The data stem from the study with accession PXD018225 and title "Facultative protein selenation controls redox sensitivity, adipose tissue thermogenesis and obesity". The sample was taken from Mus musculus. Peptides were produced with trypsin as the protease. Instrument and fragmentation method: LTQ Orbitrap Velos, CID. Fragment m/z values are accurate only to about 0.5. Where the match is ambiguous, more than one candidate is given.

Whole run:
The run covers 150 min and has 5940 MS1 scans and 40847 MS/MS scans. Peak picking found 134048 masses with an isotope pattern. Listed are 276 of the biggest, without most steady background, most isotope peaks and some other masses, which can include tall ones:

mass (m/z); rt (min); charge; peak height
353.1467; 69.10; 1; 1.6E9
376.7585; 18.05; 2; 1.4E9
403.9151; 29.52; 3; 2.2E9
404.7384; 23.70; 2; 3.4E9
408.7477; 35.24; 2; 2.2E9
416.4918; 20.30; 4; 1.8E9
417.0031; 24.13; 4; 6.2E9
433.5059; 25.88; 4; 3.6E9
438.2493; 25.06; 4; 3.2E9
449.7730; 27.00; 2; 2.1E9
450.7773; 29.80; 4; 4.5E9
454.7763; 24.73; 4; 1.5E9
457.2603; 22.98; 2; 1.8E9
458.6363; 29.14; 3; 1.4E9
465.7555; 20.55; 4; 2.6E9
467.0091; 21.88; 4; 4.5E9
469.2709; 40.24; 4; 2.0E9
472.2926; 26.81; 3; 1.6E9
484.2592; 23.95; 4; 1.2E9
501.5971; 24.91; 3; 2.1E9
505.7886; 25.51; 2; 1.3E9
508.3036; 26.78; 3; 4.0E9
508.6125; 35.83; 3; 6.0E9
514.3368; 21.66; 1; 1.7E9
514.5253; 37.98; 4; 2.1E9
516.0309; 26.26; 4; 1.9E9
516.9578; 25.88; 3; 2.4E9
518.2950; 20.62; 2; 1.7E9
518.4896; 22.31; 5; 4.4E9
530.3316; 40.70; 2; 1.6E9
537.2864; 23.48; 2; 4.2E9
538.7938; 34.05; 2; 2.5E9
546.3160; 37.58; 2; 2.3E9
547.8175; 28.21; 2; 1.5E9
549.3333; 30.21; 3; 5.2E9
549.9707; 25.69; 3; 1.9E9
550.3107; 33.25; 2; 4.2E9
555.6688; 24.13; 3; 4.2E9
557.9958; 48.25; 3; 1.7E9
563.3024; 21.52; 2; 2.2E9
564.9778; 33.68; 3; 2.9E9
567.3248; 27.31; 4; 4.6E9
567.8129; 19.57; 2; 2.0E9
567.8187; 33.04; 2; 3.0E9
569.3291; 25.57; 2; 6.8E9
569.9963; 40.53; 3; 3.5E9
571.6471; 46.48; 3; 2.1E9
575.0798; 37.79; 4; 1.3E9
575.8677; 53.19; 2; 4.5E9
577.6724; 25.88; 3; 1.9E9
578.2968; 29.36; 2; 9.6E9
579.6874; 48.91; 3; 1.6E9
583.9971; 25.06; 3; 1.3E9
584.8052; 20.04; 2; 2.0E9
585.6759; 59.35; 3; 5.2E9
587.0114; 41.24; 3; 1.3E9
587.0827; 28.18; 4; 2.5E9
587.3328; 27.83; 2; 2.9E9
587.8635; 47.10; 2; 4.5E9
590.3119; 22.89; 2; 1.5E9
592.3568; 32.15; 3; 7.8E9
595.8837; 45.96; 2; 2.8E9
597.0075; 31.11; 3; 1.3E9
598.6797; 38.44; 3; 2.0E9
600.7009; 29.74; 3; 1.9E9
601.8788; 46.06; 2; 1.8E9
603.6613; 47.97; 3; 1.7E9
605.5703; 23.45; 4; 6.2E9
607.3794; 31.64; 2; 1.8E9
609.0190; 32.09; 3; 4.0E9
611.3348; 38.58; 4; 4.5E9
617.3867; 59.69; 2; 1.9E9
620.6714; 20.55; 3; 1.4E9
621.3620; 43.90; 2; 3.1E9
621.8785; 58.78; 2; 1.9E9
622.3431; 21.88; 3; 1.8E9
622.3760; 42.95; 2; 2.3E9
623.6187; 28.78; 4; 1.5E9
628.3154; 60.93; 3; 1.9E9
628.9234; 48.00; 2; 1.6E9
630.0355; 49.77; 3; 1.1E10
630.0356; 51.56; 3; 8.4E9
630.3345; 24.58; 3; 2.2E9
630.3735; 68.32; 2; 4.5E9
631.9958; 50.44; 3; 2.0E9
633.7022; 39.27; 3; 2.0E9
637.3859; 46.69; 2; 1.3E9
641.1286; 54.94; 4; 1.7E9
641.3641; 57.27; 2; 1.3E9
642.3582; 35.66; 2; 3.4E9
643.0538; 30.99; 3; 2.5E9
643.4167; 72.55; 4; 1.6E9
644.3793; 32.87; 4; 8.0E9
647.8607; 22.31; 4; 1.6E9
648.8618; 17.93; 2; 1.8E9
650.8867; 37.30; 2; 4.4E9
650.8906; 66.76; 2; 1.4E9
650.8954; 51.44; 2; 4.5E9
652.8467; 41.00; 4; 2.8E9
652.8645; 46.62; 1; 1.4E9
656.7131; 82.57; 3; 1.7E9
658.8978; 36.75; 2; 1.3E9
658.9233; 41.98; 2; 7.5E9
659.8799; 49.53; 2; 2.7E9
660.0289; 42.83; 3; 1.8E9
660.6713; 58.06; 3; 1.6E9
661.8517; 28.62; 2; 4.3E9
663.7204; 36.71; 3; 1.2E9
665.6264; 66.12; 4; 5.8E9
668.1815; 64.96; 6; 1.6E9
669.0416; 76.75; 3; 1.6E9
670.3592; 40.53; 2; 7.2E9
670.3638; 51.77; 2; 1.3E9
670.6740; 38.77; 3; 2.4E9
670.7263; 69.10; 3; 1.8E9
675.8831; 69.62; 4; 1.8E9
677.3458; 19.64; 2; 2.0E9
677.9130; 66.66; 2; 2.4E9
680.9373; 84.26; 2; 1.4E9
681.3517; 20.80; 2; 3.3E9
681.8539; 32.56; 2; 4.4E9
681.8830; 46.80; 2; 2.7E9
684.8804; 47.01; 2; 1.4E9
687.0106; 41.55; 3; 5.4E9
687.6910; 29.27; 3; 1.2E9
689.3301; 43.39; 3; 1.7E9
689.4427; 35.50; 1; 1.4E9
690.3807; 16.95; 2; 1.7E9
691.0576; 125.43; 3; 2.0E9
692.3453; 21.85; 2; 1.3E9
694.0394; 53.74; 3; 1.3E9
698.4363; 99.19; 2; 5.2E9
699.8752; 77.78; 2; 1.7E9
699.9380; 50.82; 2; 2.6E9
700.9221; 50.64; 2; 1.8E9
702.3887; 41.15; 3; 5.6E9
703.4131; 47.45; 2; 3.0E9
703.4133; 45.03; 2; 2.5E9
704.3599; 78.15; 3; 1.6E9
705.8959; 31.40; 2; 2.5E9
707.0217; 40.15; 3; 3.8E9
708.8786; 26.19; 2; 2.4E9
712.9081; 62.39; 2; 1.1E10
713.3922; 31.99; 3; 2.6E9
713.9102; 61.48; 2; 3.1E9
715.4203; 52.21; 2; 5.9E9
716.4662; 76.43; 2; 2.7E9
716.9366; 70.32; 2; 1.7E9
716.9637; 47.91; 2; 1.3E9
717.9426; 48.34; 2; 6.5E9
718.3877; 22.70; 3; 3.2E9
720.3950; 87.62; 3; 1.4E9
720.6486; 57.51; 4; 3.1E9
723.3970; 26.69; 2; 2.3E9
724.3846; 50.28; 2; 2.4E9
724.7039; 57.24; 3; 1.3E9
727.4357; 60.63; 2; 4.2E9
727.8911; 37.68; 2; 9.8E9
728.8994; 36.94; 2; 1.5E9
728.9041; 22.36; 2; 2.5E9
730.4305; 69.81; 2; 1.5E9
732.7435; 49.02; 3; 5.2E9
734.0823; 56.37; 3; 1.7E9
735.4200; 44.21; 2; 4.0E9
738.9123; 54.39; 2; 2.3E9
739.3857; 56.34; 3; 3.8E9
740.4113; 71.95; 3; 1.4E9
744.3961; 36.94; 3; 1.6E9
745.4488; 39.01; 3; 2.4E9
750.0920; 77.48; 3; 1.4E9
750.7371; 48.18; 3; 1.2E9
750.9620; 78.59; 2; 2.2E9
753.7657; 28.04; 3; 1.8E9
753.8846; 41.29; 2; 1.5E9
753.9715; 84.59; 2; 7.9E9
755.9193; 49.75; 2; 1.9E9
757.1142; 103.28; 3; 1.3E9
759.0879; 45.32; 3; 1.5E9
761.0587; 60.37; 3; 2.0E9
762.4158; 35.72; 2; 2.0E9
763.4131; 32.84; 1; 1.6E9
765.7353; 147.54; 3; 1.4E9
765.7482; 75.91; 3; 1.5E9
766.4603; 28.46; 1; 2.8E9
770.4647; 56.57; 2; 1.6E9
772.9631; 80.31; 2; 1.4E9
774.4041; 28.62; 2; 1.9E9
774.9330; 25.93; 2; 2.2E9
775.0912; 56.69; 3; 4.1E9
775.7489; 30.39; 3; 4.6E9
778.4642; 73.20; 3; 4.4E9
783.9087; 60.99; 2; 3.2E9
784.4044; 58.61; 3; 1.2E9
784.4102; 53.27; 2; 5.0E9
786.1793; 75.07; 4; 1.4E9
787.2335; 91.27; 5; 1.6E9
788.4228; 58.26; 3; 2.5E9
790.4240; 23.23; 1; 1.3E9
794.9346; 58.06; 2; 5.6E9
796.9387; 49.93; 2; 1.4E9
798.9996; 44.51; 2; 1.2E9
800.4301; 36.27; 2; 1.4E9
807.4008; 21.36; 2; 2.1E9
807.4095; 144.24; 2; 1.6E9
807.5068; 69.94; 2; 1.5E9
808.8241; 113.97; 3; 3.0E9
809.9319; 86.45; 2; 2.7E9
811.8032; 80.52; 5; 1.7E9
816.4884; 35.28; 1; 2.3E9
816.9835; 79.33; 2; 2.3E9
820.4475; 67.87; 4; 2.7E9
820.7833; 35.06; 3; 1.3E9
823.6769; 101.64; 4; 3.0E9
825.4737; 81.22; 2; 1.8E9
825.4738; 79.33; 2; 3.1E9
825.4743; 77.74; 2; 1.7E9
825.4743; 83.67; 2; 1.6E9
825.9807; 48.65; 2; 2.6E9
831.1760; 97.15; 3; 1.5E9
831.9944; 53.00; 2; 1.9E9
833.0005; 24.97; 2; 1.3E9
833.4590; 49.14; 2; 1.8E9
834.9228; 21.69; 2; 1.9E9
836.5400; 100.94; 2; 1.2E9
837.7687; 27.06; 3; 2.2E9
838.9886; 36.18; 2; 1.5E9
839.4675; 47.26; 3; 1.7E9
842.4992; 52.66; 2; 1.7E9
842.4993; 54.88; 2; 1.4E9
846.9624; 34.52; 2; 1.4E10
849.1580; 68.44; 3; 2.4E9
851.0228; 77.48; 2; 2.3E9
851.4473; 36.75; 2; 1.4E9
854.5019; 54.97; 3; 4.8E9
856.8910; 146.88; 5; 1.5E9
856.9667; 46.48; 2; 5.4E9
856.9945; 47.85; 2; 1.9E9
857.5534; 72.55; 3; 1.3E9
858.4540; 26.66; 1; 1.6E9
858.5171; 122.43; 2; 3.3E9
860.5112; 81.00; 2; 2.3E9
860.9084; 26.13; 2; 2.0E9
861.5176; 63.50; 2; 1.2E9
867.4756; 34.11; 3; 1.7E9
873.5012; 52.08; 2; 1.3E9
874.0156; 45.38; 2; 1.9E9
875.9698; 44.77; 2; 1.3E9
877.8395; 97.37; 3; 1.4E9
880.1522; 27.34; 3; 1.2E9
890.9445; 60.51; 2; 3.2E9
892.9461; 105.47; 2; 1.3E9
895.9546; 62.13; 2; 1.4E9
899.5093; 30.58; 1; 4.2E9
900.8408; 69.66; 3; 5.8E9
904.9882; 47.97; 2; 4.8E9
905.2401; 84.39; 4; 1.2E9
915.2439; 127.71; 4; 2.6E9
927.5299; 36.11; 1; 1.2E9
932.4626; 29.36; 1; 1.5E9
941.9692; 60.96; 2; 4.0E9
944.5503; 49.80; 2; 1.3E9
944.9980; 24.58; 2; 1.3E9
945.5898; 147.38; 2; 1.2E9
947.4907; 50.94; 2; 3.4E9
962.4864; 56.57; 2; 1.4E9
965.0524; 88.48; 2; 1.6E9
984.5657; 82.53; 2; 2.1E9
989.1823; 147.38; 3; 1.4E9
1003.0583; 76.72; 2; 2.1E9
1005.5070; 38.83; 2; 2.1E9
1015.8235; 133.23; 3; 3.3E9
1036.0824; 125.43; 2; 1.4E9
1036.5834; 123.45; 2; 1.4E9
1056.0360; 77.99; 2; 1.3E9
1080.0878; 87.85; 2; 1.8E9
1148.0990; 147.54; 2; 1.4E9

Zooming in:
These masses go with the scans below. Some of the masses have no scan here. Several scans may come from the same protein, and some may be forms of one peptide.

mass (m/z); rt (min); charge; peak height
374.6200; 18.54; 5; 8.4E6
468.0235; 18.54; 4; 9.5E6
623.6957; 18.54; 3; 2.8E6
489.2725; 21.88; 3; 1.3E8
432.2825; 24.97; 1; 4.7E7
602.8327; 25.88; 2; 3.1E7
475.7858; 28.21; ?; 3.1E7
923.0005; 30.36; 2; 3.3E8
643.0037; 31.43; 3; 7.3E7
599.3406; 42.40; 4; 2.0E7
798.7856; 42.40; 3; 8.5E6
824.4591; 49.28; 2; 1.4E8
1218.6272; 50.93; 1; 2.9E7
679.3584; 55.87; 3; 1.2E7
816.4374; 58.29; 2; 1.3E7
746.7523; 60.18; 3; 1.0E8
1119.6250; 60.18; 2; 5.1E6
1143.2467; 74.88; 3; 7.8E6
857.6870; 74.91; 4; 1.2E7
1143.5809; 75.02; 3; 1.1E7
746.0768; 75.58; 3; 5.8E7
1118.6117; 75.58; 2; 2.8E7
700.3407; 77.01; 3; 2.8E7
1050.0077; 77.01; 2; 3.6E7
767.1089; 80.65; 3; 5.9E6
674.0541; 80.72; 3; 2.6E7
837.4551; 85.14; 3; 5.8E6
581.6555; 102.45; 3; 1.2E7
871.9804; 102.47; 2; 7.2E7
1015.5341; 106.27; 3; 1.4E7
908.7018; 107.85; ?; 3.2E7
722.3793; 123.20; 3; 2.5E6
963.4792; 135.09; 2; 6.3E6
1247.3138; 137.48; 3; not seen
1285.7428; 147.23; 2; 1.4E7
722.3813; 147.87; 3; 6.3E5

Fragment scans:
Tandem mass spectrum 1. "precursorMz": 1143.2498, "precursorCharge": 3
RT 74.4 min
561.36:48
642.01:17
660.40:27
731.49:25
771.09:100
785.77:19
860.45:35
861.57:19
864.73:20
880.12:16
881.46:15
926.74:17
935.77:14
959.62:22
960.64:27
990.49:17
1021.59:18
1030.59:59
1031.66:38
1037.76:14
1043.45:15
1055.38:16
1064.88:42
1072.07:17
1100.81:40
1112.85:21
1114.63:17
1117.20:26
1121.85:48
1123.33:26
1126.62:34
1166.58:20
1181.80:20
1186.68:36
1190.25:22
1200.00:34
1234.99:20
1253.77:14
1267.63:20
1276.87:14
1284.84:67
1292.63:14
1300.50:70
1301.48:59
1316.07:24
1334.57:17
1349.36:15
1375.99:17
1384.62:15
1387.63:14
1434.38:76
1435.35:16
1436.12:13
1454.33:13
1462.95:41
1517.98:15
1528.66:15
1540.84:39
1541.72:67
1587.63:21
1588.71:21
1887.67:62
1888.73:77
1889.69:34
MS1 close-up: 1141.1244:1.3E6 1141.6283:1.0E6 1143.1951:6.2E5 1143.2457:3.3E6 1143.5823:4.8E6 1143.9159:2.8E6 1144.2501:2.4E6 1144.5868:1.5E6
Matches: {"(tmt)-TAYSC(nem)YGTVSSLNGEPEQGVAVEAVGQK(tmt)": "99%"}
Interpreted peaks: 561.36 y3, 660.40 y4, 731.49 y5, 771.09 y13(2+), 860.45 y6, 861.57 y6 isotope, 880.12 b14(2+), 959.62 y7, 1030.59 y8, 1031.66 y8 isotope, 1043.45 b6, 1064.88 y19(2+), 1121.85 b18(2+), 1186.68 y10, 1200.00 b20(2+), 1234.99 b21(2+), 1284.84 b22(2+), 1300.50 b9, 1301.48 b9 isotope, 1349.36 b23(2+), 1384.62 b24(2+), 1387.63 b10, 1434.38 b25(2+), 1462.95 b26(2+), 1517.98 b27-18(2+), 1540.84 y13, 1587.63 b12, 1588.71 b12 isotope

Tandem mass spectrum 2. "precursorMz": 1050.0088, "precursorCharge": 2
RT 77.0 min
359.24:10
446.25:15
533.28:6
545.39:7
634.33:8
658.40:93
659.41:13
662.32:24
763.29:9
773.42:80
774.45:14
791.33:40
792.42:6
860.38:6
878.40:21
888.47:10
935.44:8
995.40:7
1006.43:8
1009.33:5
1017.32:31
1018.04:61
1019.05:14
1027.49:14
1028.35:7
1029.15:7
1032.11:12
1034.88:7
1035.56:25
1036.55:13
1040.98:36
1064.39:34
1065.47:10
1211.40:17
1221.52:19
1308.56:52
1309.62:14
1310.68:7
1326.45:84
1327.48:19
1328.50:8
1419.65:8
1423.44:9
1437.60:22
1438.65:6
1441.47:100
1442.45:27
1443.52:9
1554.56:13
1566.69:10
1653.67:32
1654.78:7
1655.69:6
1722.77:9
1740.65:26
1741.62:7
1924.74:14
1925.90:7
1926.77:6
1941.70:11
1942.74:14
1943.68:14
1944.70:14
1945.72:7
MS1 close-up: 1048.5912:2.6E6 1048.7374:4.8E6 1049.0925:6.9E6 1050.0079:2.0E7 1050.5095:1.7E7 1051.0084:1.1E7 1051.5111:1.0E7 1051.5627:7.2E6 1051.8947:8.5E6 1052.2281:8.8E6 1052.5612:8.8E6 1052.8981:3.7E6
Matches: {"(tmt)-ESSEESGEFDDLVSALR": "99%"}
Interpreted peaks: 359.24 y3 or b1, 446.25 y4 or b2, 533.28 b3, 545.39 y5, 634.33 a4, 658.40 y6, 659.41 y6 isotope, 662.32 b4, 763.29 a5, 773.42 y7, 774.45 y7 isotope, 791.33 b5, 792.42 b5 isotope, 860.38 b6-18, 878.40 b6, 888.47 y8, 935.44 b7, 1035.56 y9, 1036.55 y9 isotope, 1040.98 prec-18(2+), 1064.39 b8, 1065.47 b8 isotope, 1211.40 b9, 1221.52 y11, 1308.56 y12, 1309.62 y12 isotope, 1326.45 b10, 1327.48 b10 isotope, 1419.65 y13-18, 1423.44 b11-18, 1437.60 y13, 1438.65 y13 isotope, 1441.47 b11, 1442.45 b11 isotope, 1554.56 b12, 1566.69 y14, 1653.67 y15, 1654.78 y15 isotope, 1722.77 b14-18 or y16-18, 1740.65 b14 or y16, 1924.74 b16, 1925.90 b16 isotope

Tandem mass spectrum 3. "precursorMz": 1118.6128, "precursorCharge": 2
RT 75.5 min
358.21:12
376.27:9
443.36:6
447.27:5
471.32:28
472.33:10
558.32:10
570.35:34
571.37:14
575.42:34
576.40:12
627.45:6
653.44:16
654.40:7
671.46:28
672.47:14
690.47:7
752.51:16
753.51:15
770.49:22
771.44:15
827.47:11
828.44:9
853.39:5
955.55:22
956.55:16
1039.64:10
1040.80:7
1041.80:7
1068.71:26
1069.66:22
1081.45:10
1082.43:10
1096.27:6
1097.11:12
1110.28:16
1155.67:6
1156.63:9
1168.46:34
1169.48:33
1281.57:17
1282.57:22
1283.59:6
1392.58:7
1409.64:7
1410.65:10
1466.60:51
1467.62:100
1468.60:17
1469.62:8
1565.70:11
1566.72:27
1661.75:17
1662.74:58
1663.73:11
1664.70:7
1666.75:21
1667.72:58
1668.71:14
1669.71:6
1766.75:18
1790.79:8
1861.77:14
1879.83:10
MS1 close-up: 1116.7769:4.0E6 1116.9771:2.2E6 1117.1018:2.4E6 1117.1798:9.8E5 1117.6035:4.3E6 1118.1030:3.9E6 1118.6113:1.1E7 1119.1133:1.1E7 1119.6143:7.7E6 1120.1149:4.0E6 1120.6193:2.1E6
Matches: {"(tmt)-GALVTVGQLSC(nem)YDQAK(tmt)": "99%"}
Interpreted peaks: 358.21 b2, 376.27 y1, 443.36 a3, 447.27 y2, 471.32 b3, 472.33 b3 isotope, 558.32 y3-17, 570.35 b4, 571.37 b4 isotope, 575.42 y3, 576.40 y3 isotope, 653.44 b5-18, 654.40 b5-18 isotope, 671.46 b5, 672.47 b5 isotope, 690.47 y4, 752.51 b6-18, 770.49 b6, 827.47 b7, 853.39 y5, 955.55 b8, 956.55 b8 isotope, 1068.71 b9, 1069.66 b9 isotope, 1081.45 y6, 1155.67 b10, 1168.46 y7, 1281.57 y8, 1392.58 y9-17, 1409.64 y9, 1466.60 y10, 1565.70 y11, 1661.75 b13, 1666.75 y12

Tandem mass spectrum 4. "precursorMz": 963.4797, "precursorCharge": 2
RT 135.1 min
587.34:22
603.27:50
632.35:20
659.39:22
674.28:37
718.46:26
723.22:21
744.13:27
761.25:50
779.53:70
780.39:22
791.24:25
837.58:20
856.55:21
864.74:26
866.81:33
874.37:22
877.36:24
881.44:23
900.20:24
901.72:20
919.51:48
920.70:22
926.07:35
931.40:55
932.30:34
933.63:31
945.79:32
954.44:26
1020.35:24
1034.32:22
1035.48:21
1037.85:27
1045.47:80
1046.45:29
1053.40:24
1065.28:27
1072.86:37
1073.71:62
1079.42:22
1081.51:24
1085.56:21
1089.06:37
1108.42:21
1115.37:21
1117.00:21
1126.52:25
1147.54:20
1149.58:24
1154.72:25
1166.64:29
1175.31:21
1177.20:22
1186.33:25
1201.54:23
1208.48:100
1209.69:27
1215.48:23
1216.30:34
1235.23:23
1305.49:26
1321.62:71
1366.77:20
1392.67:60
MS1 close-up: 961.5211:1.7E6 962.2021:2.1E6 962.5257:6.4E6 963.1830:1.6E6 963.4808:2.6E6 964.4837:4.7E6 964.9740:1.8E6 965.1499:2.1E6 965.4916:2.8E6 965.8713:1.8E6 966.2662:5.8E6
Matches: {"TDGFLALYNGLSASLC(nem)R": "99%"}
Interpreted peaks: 587.34 b6-18, 603.27 y4, 674.28 y5, 718.46 b7, 761.25 y6, 874.37 y7, 881.44 b8, 931.40 y8, 932.30 y8 isotope, 954.44 prec-18(2+), 1045.47 y9, 1046.45 y9 isotope, 1147.54 b11-18, 1208.48 y10, 1321.62 y11, 1392.67 y12

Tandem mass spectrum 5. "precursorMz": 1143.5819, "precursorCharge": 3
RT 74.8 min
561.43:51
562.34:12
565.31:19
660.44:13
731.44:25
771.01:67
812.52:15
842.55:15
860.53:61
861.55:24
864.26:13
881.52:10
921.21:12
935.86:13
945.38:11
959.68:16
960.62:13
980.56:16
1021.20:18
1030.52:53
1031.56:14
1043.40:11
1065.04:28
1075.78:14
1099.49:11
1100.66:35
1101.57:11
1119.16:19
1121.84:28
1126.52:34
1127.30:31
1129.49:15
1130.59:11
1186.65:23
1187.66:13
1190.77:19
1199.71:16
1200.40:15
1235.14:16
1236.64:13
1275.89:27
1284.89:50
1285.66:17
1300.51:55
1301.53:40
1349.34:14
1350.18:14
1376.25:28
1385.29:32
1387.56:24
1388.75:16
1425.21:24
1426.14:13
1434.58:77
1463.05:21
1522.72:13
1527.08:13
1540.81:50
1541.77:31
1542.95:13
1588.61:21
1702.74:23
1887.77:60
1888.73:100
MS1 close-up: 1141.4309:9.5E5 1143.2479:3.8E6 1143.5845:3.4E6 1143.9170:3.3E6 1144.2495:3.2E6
Against scan 1, this peptide measures about 1.00 Da heavier. Shared peaks include scan 1's y5, y6, y7, y8, y10, y13, y13(2+) and y19(2+).
Matches: {"(tmt)-TAYSC(nem)YGTVSSLN(deam)GEPEQGVAVEAVGQK(tmt)": "50%", "(tmt)-TAYSC(nem)YGTVSSLNGEPEQGVAVEAVGQK(tmt) via the M+1 peak": "35%"}
The extra dalton could be deamidation or an isotope peak.
Interpreted peaks (top candidate): 561.43 y3, 562.34 y3 isotope, 565.31 b3, 660.44 y4, 731.44 y5, 771.01 y13(2+), 842.55 y6-18, 860.53 y6, 861.55 y6 isotope, 864.26 y15(2+), 935.86 b15-18(2+), 945.38 b15(2+), 959.68 y7, 1030.52 y8, 1031.56 y8 isotope, 1043.40 b6, 1065.04 y19(2+), 1100.66 b7, 1101.57 b7 isotope, 1121.84 b18(2+), 1129.49 y9, 1130.59 y9 isotope, 1186.65 y10, 1187.66 y10 isotope, 1200.40 b20(2+), 1284.89 b22(2+), 1300.51 b9, 1301.53 b9 isotope, 1376.25 b24-18(2+), 1385.29 b24(2+), 1387.56 b10, 1388.75 b10 isotope, 1434.58 b25(2+), 1463.05 b26(2+), 1522.72 y13-18, 1527.08 b27(2+), 1540.81 y13, 1541.77 y13 isotope, 1702.74 b13, 1888.73 b15

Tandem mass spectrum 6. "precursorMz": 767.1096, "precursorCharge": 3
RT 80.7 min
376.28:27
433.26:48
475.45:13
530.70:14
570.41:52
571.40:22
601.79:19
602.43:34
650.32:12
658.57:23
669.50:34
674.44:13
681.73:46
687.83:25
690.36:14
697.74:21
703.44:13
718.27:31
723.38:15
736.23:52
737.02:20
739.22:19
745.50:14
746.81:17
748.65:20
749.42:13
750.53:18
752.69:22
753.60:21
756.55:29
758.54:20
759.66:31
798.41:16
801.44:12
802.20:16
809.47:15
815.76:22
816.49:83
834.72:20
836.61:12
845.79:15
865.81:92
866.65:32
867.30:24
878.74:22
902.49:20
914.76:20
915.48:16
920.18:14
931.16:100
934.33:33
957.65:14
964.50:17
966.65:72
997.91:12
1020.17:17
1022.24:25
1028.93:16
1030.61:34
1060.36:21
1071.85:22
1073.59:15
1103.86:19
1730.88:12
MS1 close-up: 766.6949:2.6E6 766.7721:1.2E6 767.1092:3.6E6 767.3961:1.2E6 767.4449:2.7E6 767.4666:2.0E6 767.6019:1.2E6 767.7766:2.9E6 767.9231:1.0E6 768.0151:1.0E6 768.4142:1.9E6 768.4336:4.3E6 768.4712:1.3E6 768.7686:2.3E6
Matches: {"(tmt)-RPFGVAVMDISDIVHGK(tmt)": "98%"}
Interpreted peaks: 376.28 y1, 433.26 y2, 570.41 y3, 571.40 y3 isotope, 601.79 b9(2+), 602.43 a3, 658.57 b10(2+), 669.50 y4, 748.65 y12-18(2+), 750.53 b12-18(2+), 758.54 a5, 759.66 b12(2+), 865.81 b14(2+), 934.33 b15(2+), 957.65 y16(2+), 966.65 y7-18

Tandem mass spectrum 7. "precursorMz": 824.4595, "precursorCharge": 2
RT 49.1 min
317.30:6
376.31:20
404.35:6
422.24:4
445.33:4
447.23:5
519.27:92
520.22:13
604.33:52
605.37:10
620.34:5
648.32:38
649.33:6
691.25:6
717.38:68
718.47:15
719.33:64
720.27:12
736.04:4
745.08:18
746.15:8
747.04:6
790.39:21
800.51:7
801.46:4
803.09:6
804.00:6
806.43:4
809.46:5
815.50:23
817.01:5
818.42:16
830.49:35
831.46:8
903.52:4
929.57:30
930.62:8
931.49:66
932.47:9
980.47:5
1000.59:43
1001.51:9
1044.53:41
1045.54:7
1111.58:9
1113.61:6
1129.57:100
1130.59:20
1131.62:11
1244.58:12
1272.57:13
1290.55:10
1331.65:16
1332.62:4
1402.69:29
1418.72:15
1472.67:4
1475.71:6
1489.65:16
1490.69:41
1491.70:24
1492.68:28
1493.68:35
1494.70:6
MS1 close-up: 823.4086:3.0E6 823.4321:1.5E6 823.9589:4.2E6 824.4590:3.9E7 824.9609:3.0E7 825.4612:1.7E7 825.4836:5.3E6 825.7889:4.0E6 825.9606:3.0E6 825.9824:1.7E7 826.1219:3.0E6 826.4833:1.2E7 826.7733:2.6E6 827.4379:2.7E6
Matches: {"(tmt)-SSDEAVILC(nem)K(tmt)": "99%"}
Interpreted peaks: 317.30 b1, 376.31 y1, 404.35 b2, 519.27 b3, 520.22 b3 isotope, 604.33 y2, 605.37 y2 isotope, 620.34 a4, 648.32 b4, 649.33 b4 isotope, 691.25 a5, 717.38 y3, 718.47 y3 isotope, 719.33 b5, 720.27 b5 isotope, 790.39 a6, 800.51 b6-18, 801.46 b6-18 isotope, 815.50 prec-18(2+), 818.42 b6, 830.49 y4, 831.46 y4 isotope, 903.52 a7, 929.57 y5, 930.62 y5 isotope, 931.49 b7, 932.47 b7 isotope, 1000.59 y6, 1001.51 y6 isotope, 1044.53 b8, 1045.54 b8 isotope, 1111.58 y7-18, 1129.57 y7, 1130.59 y7 isotope, 1244.58 y8, 1272.57 b9, 1331.65 y9, 1332.62 y9 isotope

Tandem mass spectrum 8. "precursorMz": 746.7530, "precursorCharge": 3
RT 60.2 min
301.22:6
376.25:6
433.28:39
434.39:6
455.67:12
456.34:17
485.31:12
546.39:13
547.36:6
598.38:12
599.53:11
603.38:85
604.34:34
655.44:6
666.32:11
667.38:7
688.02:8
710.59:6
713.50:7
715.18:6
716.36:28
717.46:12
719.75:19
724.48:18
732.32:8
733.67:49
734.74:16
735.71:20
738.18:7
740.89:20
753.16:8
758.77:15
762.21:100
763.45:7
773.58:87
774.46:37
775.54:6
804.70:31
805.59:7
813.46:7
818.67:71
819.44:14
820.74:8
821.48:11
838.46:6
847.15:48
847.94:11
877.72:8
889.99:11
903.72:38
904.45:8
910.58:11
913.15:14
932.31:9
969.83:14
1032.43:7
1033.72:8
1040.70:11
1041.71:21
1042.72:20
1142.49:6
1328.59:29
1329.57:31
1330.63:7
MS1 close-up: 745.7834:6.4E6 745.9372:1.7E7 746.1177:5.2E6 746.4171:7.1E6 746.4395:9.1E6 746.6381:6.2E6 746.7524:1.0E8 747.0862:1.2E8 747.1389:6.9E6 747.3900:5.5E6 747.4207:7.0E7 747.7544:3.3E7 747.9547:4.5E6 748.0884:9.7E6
Matches: {"(tmt)-ALALGGTC(nem)TGEHGIGLGK(tmt)": "99%"}
Interpreted peaks: 301.22 b1, 376.25 y1, 433.28 y2, 434.39 y2 isotope, 485.31 b3, 546.39 y3, 547.36 y3 isotope, 598.38 b4, 603.38 y4, 604.34 y4 isotope, 655.44 b5, 713.50 y11(2+), 716.36 y5, 717.46 y5 isotope, 724.48 b12-18(2+), 733.67 b12(2+), 740.89 prec-18(3+), 762.21 b13(2+), 773.58 y6, 774.46 y6 isotope, 813.46 b7, 818.67 b14(2+), 847.15 b15(2+), 877.72 y15(2+), 903.72 b16(2+), 910.58 y7, 913.15 y16(2+), 932.31 b17(2+), 969.83 y17(2+), 1041.71 b8, 1142.49 b9, 1328.59 b11

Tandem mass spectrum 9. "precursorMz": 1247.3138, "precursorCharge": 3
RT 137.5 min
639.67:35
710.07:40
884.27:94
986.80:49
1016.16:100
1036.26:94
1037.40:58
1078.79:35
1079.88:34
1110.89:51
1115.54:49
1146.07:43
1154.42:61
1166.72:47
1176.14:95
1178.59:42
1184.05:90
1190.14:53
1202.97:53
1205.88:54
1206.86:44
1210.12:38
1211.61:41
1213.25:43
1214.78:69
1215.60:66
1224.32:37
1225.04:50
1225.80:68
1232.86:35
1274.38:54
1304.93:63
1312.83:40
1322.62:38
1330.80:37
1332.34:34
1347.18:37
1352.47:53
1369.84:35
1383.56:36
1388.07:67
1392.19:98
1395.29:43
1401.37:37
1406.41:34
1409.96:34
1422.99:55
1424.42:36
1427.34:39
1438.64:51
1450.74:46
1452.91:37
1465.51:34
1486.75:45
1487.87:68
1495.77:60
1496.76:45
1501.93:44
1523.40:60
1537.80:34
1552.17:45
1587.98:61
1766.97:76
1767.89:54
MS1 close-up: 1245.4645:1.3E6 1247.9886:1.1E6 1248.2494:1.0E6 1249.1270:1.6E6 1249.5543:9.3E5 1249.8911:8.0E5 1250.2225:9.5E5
Matches: {"(tmt)-YQTDC(nem)APNNGYFMIPLYDK(tmt)GDFILK(tmt) via the M+1 peak": "35%", "(tmt)-YQTDC(nem)APNN(deam)GYFMIPLYDK(tmt)GDFILK(tmt)": "30%"}
The extra dalton could be deamidation or an isotope peak.
Interpreted peaks (top candidate): 986.80 b14(2+), 1190.14 y16(2+), 1352.47 y19(2+), 1388.07 y20(2+), 1409.96 b19(2+), 1438.64 b20(2+), 1495.77 b21(2+), 1501.93 y21(2+), 1766.97 y11, 1767.89 y11 isotope

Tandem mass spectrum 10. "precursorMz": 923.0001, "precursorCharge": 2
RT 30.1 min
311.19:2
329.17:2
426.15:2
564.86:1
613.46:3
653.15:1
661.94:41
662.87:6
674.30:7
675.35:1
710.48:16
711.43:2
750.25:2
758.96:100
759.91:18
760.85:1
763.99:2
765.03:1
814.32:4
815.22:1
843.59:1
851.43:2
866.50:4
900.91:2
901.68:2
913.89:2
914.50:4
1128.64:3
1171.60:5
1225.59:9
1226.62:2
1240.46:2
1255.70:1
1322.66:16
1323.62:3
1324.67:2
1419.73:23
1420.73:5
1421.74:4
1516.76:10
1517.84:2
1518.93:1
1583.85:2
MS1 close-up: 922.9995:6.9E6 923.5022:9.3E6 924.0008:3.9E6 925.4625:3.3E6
Matches: {"(ac)-ASQPPPPPK(tmt)PWESR": "99%"}
Interpreted peaks: 311.19 b3-18, 426.15 b4, 613.46 y8(2+), 661.94 y9(2+), 674.30 y5, 675.35 y5 isotope, 710.48 y10(2+), 758.96 y11(2+), 814.32 b8, 815.22 b8 isotope, 866.50 y13(2+), 1128.64 y7, 1171.60 b9, 1225.59 y8, 1226.62 y8 isotope, 1322.66 y9, 1323.62 y9 isotope, 1419.73 y10, 1420.73 y10 isotope, 1516.76 y11, 1517.84 y11 isotope, 1583.85 b12

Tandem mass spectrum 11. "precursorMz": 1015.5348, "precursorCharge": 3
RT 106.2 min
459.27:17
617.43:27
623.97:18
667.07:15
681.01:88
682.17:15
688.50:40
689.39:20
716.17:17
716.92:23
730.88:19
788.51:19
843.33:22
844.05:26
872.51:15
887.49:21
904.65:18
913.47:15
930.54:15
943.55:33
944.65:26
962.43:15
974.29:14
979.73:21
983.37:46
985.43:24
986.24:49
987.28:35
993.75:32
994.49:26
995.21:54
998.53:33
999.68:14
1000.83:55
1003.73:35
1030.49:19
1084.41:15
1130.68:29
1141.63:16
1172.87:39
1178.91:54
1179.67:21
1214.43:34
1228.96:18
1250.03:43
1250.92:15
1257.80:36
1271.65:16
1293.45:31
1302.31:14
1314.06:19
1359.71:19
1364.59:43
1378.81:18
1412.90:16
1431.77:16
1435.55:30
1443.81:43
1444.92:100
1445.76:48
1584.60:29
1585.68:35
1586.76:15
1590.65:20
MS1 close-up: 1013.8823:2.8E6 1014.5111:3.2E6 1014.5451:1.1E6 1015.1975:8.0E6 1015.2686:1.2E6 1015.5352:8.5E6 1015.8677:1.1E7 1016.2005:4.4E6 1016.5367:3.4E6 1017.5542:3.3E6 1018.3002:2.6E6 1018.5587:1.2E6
Matches: no confident match

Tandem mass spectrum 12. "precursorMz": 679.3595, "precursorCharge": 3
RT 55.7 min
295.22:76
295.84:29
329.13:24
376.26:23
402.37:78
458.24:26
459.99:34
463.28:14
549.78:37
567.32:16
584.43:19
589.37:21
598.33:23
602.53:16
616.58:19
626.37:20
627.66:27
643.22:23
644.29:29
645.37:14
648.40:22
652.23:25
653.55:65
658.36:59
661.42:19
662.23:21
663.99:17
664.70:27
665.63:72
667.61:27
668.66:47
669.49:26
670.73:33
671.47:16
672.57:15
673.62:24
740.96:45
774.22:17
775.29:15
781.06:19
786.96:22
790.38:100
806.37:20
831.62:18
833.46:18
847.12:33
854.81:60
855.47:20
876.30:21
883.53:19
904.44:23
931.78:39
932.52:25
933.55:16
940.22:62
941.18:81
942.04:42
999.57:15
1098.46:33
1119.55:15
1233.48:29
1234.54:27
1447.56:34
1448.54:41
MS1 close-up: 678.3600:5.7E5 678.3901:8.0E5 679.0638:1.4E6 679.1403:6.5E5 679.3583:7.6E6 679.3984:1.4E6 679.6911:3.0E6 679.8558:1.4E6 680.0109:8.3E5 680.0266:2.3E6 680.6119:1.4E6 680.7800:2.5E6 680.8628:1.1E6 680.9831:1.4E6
Matches: {"(tmt)-DLC(nem)FVGEDVDGK(tmt)R": "95%"}
Interpreted peaks: 295.22 y3(2+), 402.37 y5(2+) or y9(3+), 458.24 b2, 459.99 y6(2+), 589.37 y3, 602.53 y9(2+), 658.36 a3, 673.62 prec-18(3+), 781.06 y11-18(2+), 790.38 y11(2+), 833.46 b4, 904.44 a5, 931.78 b12(2+), 932.52 b5, 933.55 b5 isotope, 1233.48 b8, 1234.54 b8 isotope, 1447.56 b10

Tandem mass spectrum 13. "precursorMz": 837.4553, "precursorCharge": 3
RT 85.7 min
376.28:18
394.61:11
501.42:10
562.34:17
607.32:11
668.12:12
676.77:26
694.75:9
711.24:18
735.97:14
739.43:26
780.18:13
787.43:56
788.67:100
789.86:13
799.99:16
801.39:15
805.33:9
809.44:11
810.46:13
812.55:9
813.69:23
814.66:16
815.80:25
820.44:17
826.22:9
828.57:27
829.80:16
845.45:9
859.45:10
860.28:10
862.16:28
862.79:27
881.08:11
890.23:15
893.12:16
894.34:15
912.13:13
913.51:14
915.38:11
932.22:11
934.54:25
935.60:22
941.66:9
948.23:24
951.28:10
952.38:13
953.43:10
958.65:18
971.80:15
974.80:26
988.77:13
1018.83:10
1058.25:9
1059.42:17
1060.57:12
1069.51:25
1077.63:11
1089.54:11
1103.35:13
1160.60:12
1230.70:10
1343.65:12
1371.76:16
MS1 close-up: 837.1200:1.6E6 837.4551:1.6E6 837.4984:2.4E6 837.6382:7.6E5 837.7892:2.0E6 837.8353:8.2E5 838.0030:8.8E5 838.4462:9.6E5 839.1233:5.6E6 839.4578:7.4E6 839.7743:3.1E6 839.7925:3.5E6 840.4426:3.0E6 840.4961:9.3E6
Matches: {"(tmt)-AAEQSLQTEFQIFPGAGEK(tmt) via the M+1 peak": "90%"}
Interpreted peaks: 376.28 y1, 501.42 b3, 562.34 y3, 668.12 b10(2+), 787.43 y6, 788.67 b12(2+), 862.16 b13(2+), 934.54 y7, 974.80 b16(2+), 1069.51 y17(2+)

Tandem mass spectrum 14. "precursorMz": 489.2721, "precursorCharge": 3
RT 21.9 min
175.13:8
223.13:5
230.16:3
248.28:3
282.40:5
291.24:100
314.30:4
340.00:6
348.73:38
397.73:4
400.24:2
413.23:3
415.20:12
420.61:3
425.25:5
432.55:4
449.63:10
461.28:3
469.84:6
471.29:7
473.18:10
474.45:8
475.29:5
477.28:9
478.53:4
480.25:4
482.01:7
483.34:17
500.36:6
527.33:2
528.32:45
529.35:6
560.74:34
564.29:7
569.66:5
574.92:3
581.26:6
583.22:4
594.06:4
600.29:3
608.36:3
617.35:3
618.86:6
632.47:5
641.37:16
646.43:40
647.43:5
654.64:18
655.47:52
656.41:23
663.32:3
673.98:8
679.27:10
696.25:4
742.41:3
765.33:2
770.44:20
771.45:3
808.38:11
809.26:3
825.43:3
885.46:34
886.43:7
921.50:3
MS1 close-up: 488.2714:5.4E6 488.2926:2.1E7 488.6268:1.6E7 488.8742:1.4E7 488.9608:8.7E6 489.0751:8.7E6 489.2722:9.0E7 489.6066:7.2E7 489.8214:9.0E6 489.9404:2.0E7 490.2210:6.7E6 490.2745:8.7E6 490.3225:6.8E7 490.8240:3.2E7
Matches: {"(tmt)-ANILEDSYRR": "99%"}
Interpreted peaks: 175.13 y1, 291.24 y4(2+), 348.73 y5(2+), 413.23 y6(2+), 415.20 b2, 469.84 y7(2+), 477.28 y3-17, 483.34 prec-18(3+), 500.36 a3, 528.32 b3, 529.35 b3 isotope, 564.29 y4-17, 581.26 y4, 641.37 b4, 646.43 b9(2+), 679.27 y5-17, 696.25 y5, 770.44 b5, 771.45 b5 isotope, 808.38 y6-17, 809.26 y6-17 isotope, 825.43 y6, 885.46 b6, 886.43 b6 isotope

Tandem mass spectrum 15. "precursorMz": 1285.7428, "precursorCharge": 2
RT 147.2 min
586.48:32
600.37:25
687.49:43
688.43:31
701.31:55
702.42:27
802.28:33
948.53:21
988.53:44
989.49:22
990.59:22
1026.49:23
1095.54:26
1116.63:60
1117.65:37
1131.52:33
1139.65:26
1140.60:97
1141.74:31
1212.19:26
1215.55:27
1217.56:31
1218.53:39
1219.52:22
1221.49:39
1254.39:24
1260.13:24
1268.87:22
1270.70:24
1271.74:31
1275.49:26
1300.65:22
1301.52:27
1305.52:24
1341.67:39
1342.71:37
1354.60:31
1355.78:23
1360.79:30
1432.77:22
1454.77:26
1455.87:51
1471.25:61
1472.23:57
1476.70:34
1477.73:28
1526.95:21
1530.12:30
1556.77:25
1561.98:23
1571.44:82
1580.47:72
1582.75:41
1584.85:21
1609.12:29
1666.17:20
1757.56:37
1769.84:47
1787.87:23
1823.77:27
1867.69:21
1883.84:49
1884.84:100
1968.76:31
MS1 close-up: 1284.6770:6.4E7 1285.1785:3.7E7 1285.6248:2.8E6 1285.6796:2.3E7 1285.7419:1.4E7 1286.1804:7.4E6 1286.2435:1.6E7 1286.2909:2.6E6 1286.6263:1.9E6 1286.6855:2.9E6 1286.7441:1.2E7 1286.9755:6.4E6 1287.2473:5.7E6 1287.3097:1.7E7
Matches: {"(tmt)-ILQEAQNLMALTNVDTPLK(tmt)": "90%"}
Interpreted peaks: 586.48 y3, 687.49 y4, 802.28 y5, 1026.49 b7, 1116.63 y8, 1117.65 y8 isotope, 1139.65 b8, 1270.70 b9, 1300.65 y10, 1341.67 b10, 1342.71 b10 isotope, 1454.77 b11, 1526.95 y12-18, 1883.84 b15

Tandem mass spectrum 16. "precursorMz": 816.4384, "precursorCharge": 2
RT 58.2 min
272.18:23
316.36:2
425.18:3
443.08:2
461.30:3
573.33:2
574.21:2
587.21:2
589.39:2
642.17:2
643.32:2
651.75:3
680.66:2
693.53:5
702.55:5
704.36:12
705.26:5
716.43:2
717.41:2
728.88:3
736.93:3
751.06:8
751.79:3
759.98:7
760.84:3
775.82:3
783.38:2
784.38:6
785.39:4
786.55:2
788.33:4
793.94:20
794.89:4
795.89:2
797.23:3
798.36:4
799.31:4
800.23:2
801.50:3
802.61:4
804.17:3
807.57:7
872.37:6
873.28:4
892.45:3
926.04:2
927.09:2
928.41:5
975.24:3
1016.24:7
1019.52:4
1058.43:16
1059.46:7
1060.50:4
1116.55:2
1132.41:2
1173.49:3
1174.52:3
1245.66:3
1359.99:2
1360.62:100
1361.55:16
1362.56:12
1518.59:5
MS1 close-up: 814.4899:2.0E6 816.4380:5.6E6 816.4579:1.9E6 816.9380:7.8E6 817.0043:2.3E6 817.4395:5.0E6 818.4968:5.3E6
Matches: {"(tmt)-GSAASTWELLDPR": "98%"}
Interpreted peaks: 272.18 y2, 704.36 b6, 705.26 b6 isotope, 807.57 prec-18(2+), 872.37 b7-18, 873.28 b7-18 isotope, 928.41 y7, 1019.52 b8, 1116.55 y9, 1245.66 b10, 1360.62 b11, 1361.55 b11 isotope

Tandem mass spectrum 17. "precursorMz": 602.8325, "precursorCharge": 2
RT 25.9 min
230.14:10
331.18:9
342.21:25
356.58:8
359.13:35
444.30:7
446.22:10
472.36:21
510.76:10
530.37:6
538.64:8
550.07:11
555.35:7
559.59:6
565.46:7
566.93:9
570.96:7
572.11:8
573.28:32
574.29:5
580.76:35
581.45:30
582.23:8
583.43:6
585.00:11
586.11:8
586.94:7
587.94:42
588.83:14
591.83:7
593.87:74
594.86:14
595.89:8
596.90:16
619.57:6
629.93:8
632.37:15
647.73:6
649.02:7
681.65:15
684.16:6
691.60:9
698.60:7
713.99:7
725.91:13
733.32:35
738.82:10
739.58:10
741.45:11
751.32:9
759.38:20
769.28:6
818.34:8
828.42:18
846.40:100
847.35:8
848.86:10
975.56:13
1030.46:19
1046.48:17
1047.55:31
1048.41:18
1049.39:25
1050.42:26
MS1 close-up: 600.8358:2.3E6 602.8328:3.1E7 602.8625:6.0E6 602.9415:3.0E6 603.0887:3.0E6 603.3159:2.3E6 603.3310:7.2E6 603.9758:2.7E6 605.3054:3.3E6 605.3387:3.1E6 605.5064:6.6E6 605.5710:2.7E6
Matches: {"(tmt)-EITWSPSR": "99%"}
Interpreted peaks: 331.18 a1, 359.13 y3 or b1, 444.30 a2, 446.22 y4, 472.36 b2, 555.35 b3-18, 573.28 b3, 574.29 b3 isotope, 593.87 prec-18(2+), 632.37 y5, 733.32 y6, 741.45 b4-18, 759.38 b4, 818.34 a5, 828.42 b5-18 or y7-18, 846.40 y7, 847.35 y7 isotope, 1030.46 b7

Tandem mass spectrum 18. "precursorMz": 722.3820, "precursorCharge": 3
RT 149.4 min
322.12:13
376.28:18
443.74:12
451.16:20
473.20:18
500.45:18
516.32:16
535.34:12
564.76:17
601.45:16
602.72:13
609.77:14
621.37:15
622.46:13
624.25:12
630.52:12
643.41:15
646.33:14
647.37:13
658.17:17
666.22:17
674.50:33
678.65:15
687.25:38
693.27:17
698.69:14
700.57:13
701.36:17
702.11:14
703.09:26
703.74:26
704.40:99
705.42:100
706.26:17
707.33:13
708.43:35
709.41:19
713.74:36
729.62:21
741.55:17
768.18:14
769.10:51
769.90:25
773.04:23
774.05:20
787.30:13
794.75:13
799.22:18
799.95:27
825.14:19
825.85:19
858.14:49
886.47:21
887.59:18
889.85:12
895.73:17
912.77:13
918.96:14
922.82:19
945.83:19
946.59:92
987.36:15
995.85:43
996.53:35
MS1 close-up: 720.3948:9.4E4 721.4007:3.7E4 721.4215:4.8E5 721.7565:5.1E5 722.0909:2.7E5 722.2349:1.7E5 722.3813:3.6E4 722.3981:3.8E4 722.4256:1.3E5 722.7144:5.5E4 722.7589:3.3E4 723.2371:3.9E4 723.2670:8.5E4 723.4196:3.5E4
Matches: {"(tmt)-SLEVEVLEDDVSAVEFR": "80%"}
Interpreted peaks: 322.12 y2, 451.16 y3, 564.76 b8(2+), 621.37 y5, 708.43 y6, 709.41 y6 isotope, 729.62 b11(2+), 773.04 b12(2+), 858.14 b14(2+), 886.47 b6, 995.85 b16(2+)

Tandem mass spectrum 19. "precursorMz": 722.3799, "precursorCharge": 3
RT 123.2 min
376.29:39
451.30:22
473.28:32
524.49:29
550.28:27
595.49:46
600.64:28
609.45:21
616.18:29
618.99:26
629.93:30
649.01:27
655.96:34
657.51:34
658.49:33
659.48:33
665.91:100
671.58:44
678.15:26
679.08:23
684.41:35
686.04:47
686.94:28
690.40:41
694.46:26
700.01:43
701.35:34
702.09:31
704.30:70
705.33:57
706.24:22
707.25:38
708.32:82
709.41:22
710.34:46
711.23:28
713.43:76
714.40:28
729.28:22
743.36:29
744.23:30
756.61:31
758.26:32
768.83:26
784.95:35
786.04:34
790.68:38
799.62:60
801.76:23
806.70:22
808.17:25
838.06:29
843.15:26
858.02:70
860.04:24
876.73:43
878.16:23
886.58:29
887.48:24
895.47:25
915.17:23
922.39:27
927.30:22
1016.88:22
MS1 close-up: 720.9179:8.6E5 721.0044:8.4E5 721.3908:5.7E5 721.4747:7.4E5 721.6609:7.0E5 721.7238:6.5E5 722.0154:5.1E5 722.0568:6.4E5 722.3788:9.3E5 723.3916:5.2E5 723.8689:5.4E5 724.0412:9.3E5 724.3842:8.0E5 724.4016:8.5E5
Matches: {"(tmt)-SLEVEVLEDDVSAVEFR": "65%"}
Interpreted peaks: 451.30 y3, 550.28 y4, 708.32 y6, 709.41 y6 isotope, 729.28 b11(2+), 858.02 b14(2+), 886.58 b6, 922.39 y8 or b15(2+)

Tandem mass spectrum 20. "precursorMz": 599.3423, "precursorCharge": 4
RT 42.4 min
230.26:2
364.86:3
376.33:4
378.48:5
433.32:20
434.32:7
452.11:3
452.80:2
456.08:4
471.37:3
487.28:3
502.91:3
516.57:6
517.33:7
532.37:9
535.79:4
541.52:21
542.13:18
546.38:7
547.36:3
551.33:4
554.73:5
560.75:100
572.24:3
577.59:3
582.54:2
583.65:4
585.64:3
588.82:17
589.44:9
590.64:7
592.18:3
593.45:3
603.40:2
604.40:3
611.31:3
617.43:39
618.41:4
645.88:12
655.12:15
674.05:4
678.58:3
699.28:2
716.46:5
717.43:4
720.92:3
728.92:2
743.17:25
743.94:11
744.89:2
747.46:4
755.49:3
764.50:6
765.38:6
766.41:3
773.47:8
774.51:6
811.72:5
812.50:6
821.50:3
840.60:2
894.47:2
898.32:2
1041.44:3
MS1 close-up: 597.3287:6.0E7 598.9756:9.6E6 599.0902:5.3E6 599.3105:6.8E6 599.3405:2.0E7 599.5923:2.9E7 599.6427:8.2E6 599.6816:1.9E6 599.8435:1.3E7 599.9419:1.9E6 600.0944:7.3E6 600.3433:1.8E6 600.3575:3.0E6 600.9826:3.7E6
Against scan 8, this peptide measures about 156.10 Da heavier. The peaks in common include scan 8's y1, y2, y3, y4, y5 and y6.
Matches: {"(tmt)-RALALGGTC(nem)TGEHGIGLGK(tmt)": "99%"}
Interpreted peaks: 376.33 y1, 433.32 y2, 434.32 y2 isotope, 541.52 b13(3+), 546.38 y3, 547.36 y3 isotope, 560.75 b14(3+), 603.40 y4, 617.43 b16(3+), 655.12 b17(3+), 716.46 y5, 743.17 b12(2+), 773.47 y6

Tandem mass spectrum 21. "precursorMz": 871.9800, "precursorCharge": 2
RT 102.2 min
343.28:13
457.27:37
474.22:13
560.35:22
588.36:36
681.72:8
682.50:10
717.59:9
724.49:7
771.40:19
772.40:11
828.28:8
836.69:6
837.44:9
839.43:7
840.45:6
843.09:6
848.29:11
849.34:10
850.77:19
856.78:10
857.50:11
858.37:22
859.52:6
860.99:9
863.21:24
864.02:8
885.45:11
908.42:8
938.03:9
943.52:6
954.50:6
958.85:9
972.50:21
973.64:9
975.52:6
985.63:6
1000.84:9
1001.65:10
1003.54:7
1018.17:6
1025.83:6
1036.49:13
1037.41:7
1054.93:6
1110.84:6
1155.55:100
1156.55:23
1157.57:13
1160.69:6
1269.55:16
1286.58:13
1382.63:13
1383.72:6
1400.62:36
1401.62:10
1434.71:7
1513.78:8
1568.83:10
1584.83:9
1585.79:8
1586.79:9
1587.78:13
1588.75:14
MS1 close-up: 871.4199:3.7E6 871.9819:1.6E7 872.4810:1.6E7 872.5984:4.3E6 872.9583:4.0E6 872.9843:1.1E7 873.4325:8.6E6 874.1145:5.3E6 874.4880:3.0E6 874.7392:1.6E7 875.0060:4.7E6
Matches: {"(tmt)-INMPSLSPAELWR": "99%"}
Interpreted peaks: 343.28 b1, 457.27 b2, 474.22 y3, 560.35 a3, 588.36 b3, 771.40 y6, 772.40 b5, 857.50 a6, 858.37 y7, 859.52 y7 isotope, 863.21 prec-18(2+), 885.45 b6, 972.50 b7, 973.64 b7 isotope, 1155.55 y10, 1156.55 y10 isotope, 1269.55 b10 or y11-17, 1286.58 y11, 1382.63 b11 or y12-18, 1400.62 y12, 1401.62 y12 isotope, 1568.83 b12

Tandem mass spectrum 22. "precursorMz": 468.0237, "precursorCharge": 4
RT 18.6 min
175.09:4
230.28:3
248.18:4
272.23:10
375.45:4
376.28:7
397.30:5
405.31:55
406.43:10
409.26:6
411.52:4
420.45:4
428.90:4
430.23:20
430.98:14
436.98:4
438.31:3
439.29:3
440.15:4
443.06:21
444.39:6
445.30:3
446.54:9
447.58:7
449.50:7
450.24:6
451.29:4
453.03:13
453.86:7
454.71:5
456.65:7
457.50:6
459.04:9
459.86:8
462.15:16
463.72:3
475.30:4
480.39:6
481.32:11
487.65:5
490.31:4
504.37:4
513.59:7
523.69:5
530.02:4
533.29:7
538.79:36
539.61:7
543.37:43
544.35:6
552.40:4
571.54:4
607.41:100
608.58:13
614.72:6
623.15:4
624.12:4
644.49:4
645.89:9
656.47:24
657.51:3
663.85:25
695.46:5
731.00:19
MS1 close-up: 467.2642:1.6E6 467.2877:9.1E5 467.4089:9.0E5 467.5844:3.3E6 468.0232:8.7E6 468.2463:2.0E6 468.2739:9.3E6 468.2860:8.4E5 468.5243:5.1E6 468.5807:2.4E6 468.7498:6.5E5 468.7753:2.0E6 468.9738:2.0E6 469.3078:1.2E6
Matches: {"(tmt)-TVILHDRPEVAHPR": "99%"}
Interpreted peaks: 175.09 y1, 272.23 y2, 405.31 y10(3+), 409.26 y3, 430.23 b2, 443.06 y11(3+), 462.15 y4-18, 480.39 y4, 481.32 y8(2+), 538.79 y9(2+), 543.37 b3, 544.35 b3 isotope, 607.41 y10(2+), 645.89 b9(2+), 656.47 b4, 657.51 b4 isotope, 663.85 y11(2+), 731.00 b11(2+)

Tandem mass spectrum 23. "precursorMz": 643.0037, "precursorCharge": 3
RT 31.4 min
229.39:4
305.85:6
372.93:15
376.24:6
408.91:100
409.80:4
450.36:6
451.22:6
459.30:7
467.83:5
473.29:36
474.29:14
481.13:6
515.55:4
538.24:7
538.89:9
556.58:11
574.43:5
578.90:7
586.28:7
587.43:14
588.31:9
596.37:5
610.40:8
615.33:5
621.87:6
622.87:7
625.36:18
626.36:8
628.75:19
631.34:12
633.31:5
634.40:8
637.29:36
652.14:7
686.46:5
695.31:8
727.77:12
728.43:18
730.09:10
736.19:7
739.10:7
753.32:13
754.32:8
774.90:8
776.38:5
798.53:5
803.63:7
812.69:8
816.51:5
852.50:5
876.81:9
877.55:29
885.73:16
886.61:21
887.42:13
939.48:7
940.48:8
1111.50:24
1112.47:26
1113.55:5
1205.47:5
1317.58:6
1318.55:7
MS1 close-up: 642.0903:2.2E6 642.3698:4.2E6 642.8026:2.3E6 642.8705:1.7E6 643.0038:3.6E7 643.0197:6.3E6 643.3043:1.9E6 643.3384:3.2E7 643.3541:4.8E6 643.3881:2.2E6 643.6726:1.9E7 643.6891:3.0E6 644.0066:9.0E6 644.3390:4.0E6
Matches: {"(tmt)-ARFPDTASVQSSFER": "99%"}
Interpreted peaks: 408.91 b5(2+), 459.30 b6(2+), 556.58 y10(2+), 586.28 b3-18, 587.43 b3-17 or b9(2+), 625.36 y5, 626.36 y5 isotope, 637.29 prec-18(3+), 695.31 b11(2+), 730.09 b12-18(2+), 739.10 b12(2+), 753.32 y6, 798.53 b5-18, 812.69 b13(2+), 816.51 b5, 852.50 y7, 876.81 b14(2+), 939.48 y8, 1111.50 y10

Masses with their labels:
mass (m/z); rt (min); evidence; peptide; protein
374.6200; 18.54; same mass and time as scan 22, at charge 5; (tmt)-TVILHDRPEVAHPR; Sltm
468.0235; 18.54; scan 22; (tmt)-TVILHDRPEVAHPR; Sltm
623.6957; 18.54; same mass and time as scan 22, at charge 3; (tmt)-TVILHDRPEVAHPR; Sltm
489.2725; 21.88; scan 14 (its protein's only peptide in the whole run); (tmt)-ANILEDSYRR; Nedd4 (rests on one peptide)
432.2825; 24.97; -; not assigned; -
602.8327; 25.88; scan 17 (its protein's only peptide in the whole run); (tmt)-EITWSPSR; Hectd4 (rests on one peptide)
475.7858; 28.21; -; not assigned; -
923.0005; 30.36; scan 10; (ac)-ASQPPPPPK(tmt)PWESR; Pex13
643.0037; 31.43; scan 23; (tmt)-ARFPDTASVQSSFER; Sltm
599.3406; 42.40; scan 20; (tmt)-RALALGGTC(nem)TGEHGIGLGK(tmt); Ldhd
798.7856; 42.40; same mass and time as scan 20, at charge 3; (tmt)-RALALGGTC(nem)TGEHGIGLGK(tmt); Ldhd
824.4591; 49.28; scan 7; (tmt)-SSDEAVILC(nem)K(tmt); Psmd13
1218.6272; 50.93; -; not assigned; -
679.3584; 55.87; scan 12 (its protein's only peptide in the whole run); (tmt)-DLC(nem)FVGEDVDGK(tmt)R; Ctps2 (rests on one peptide)
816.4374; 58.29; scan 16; (tmt)-GSAASTWELLDPR; Cars2
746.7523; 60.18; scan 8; (tmt)-ALALGGTC(nem)TGEHGIGLGK(tmt); Ldhd
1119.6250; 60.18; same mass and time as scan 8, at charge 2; (tmt)-ALALGGTC(nem)TGEHGIGLGK(tmt); Ldhd
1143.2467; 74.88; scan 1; (tmt)-TAYSC(nem)YGTVSSLNGEPEQGVAVEAVGQK(tmt); Nomo1
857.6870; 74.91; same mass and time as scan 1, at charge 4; (tmt)-TAYSC(nem)YGTVSSLNGEPEQGVAVEAVGQK(tmt); Nomo1
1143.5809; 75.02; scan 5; (tmt)-TAYSC(nem)YGTVSSLN(deam)GEPEQGVAVEAVGQK(tmt) (uncertain); Nomo1
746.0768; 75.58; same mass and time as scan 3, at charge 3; (tmt)-GALVTVGQLSC(nem)YDQAK(tmt); Slc25a10
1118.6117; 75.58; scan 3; (tmt)-GALVTVGQLSC(nem)YDQAK(tmt); Slc25a10
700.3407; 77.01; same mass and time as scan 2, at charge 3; (tmt)-ESSEESGEFDDLVSALR; Daam1
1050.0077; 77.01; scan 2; (tmt)-ESSEESGEFDDLVSALR; Daam1
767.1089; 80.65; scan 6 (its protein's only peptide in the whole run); (tmt)-RPFGVAVMDISDIVHGK(tmt); Dock5 (rests on one peptide)
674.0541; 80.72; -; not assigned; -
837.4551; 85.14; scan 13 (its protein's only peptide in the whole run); (tmt)-AAEQSLQTEFQIFPGAGEK(tmt) via the M+1 peak; Col5a3 (rests on one peptide)
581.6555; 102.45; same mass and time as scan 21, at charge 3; (tmt)-INMPSLSPAELWR; Pars2
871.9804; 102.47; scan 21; (tmt)-INMPSLSPAELWR; Pars2
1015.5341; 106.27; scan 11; not assigned; -
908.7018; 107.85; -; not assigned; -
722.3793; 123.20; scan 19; (tmt)-SLEVEVLEDDVSAVEFR (uncertain); Nomo1, if the peptide is right
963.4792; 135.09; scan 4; TDGFLALYNGLSASLC(nem)R; Slc25a10
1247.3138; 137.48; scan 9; (tmt)-YQTDC(nem)APNNGYFMIPLYDK(tmt)GDFILK(tmt) via the M+1 peak (only a guess); Nomo1, if the peptide is right
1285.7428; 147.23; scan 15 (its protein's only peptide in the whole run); (tmt)-ILQEAQNLMALTNVDTPLK(tmt); Cdc5l (rests on one peptide)
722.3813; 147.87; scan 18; (tmt)-SLEVEVLEDDVSAVEFR (uncertain); Nomo1, if the peptide is right

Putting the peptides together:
- Scans 3 and 4: 2 peptides of Mitochondrial dicarboxylate carrier (Slc25a10, Q9QZD8). These scans cover residues 53-69 and 170-185 of its 287 residues.
- Scans 8 and 20: 2 peptides of Probable D-lactate dehydrogenase, mitochondrial (Ldhd, Q7TNG8). These scans cover residues 431-449 of its 484 residues.
- Scans 22 and 23: 2 peptides of SAFB-like transcription modulator (Sltm, Q8CH25). These scans cover residues 775-789 and 852-865 of its 1031 residues.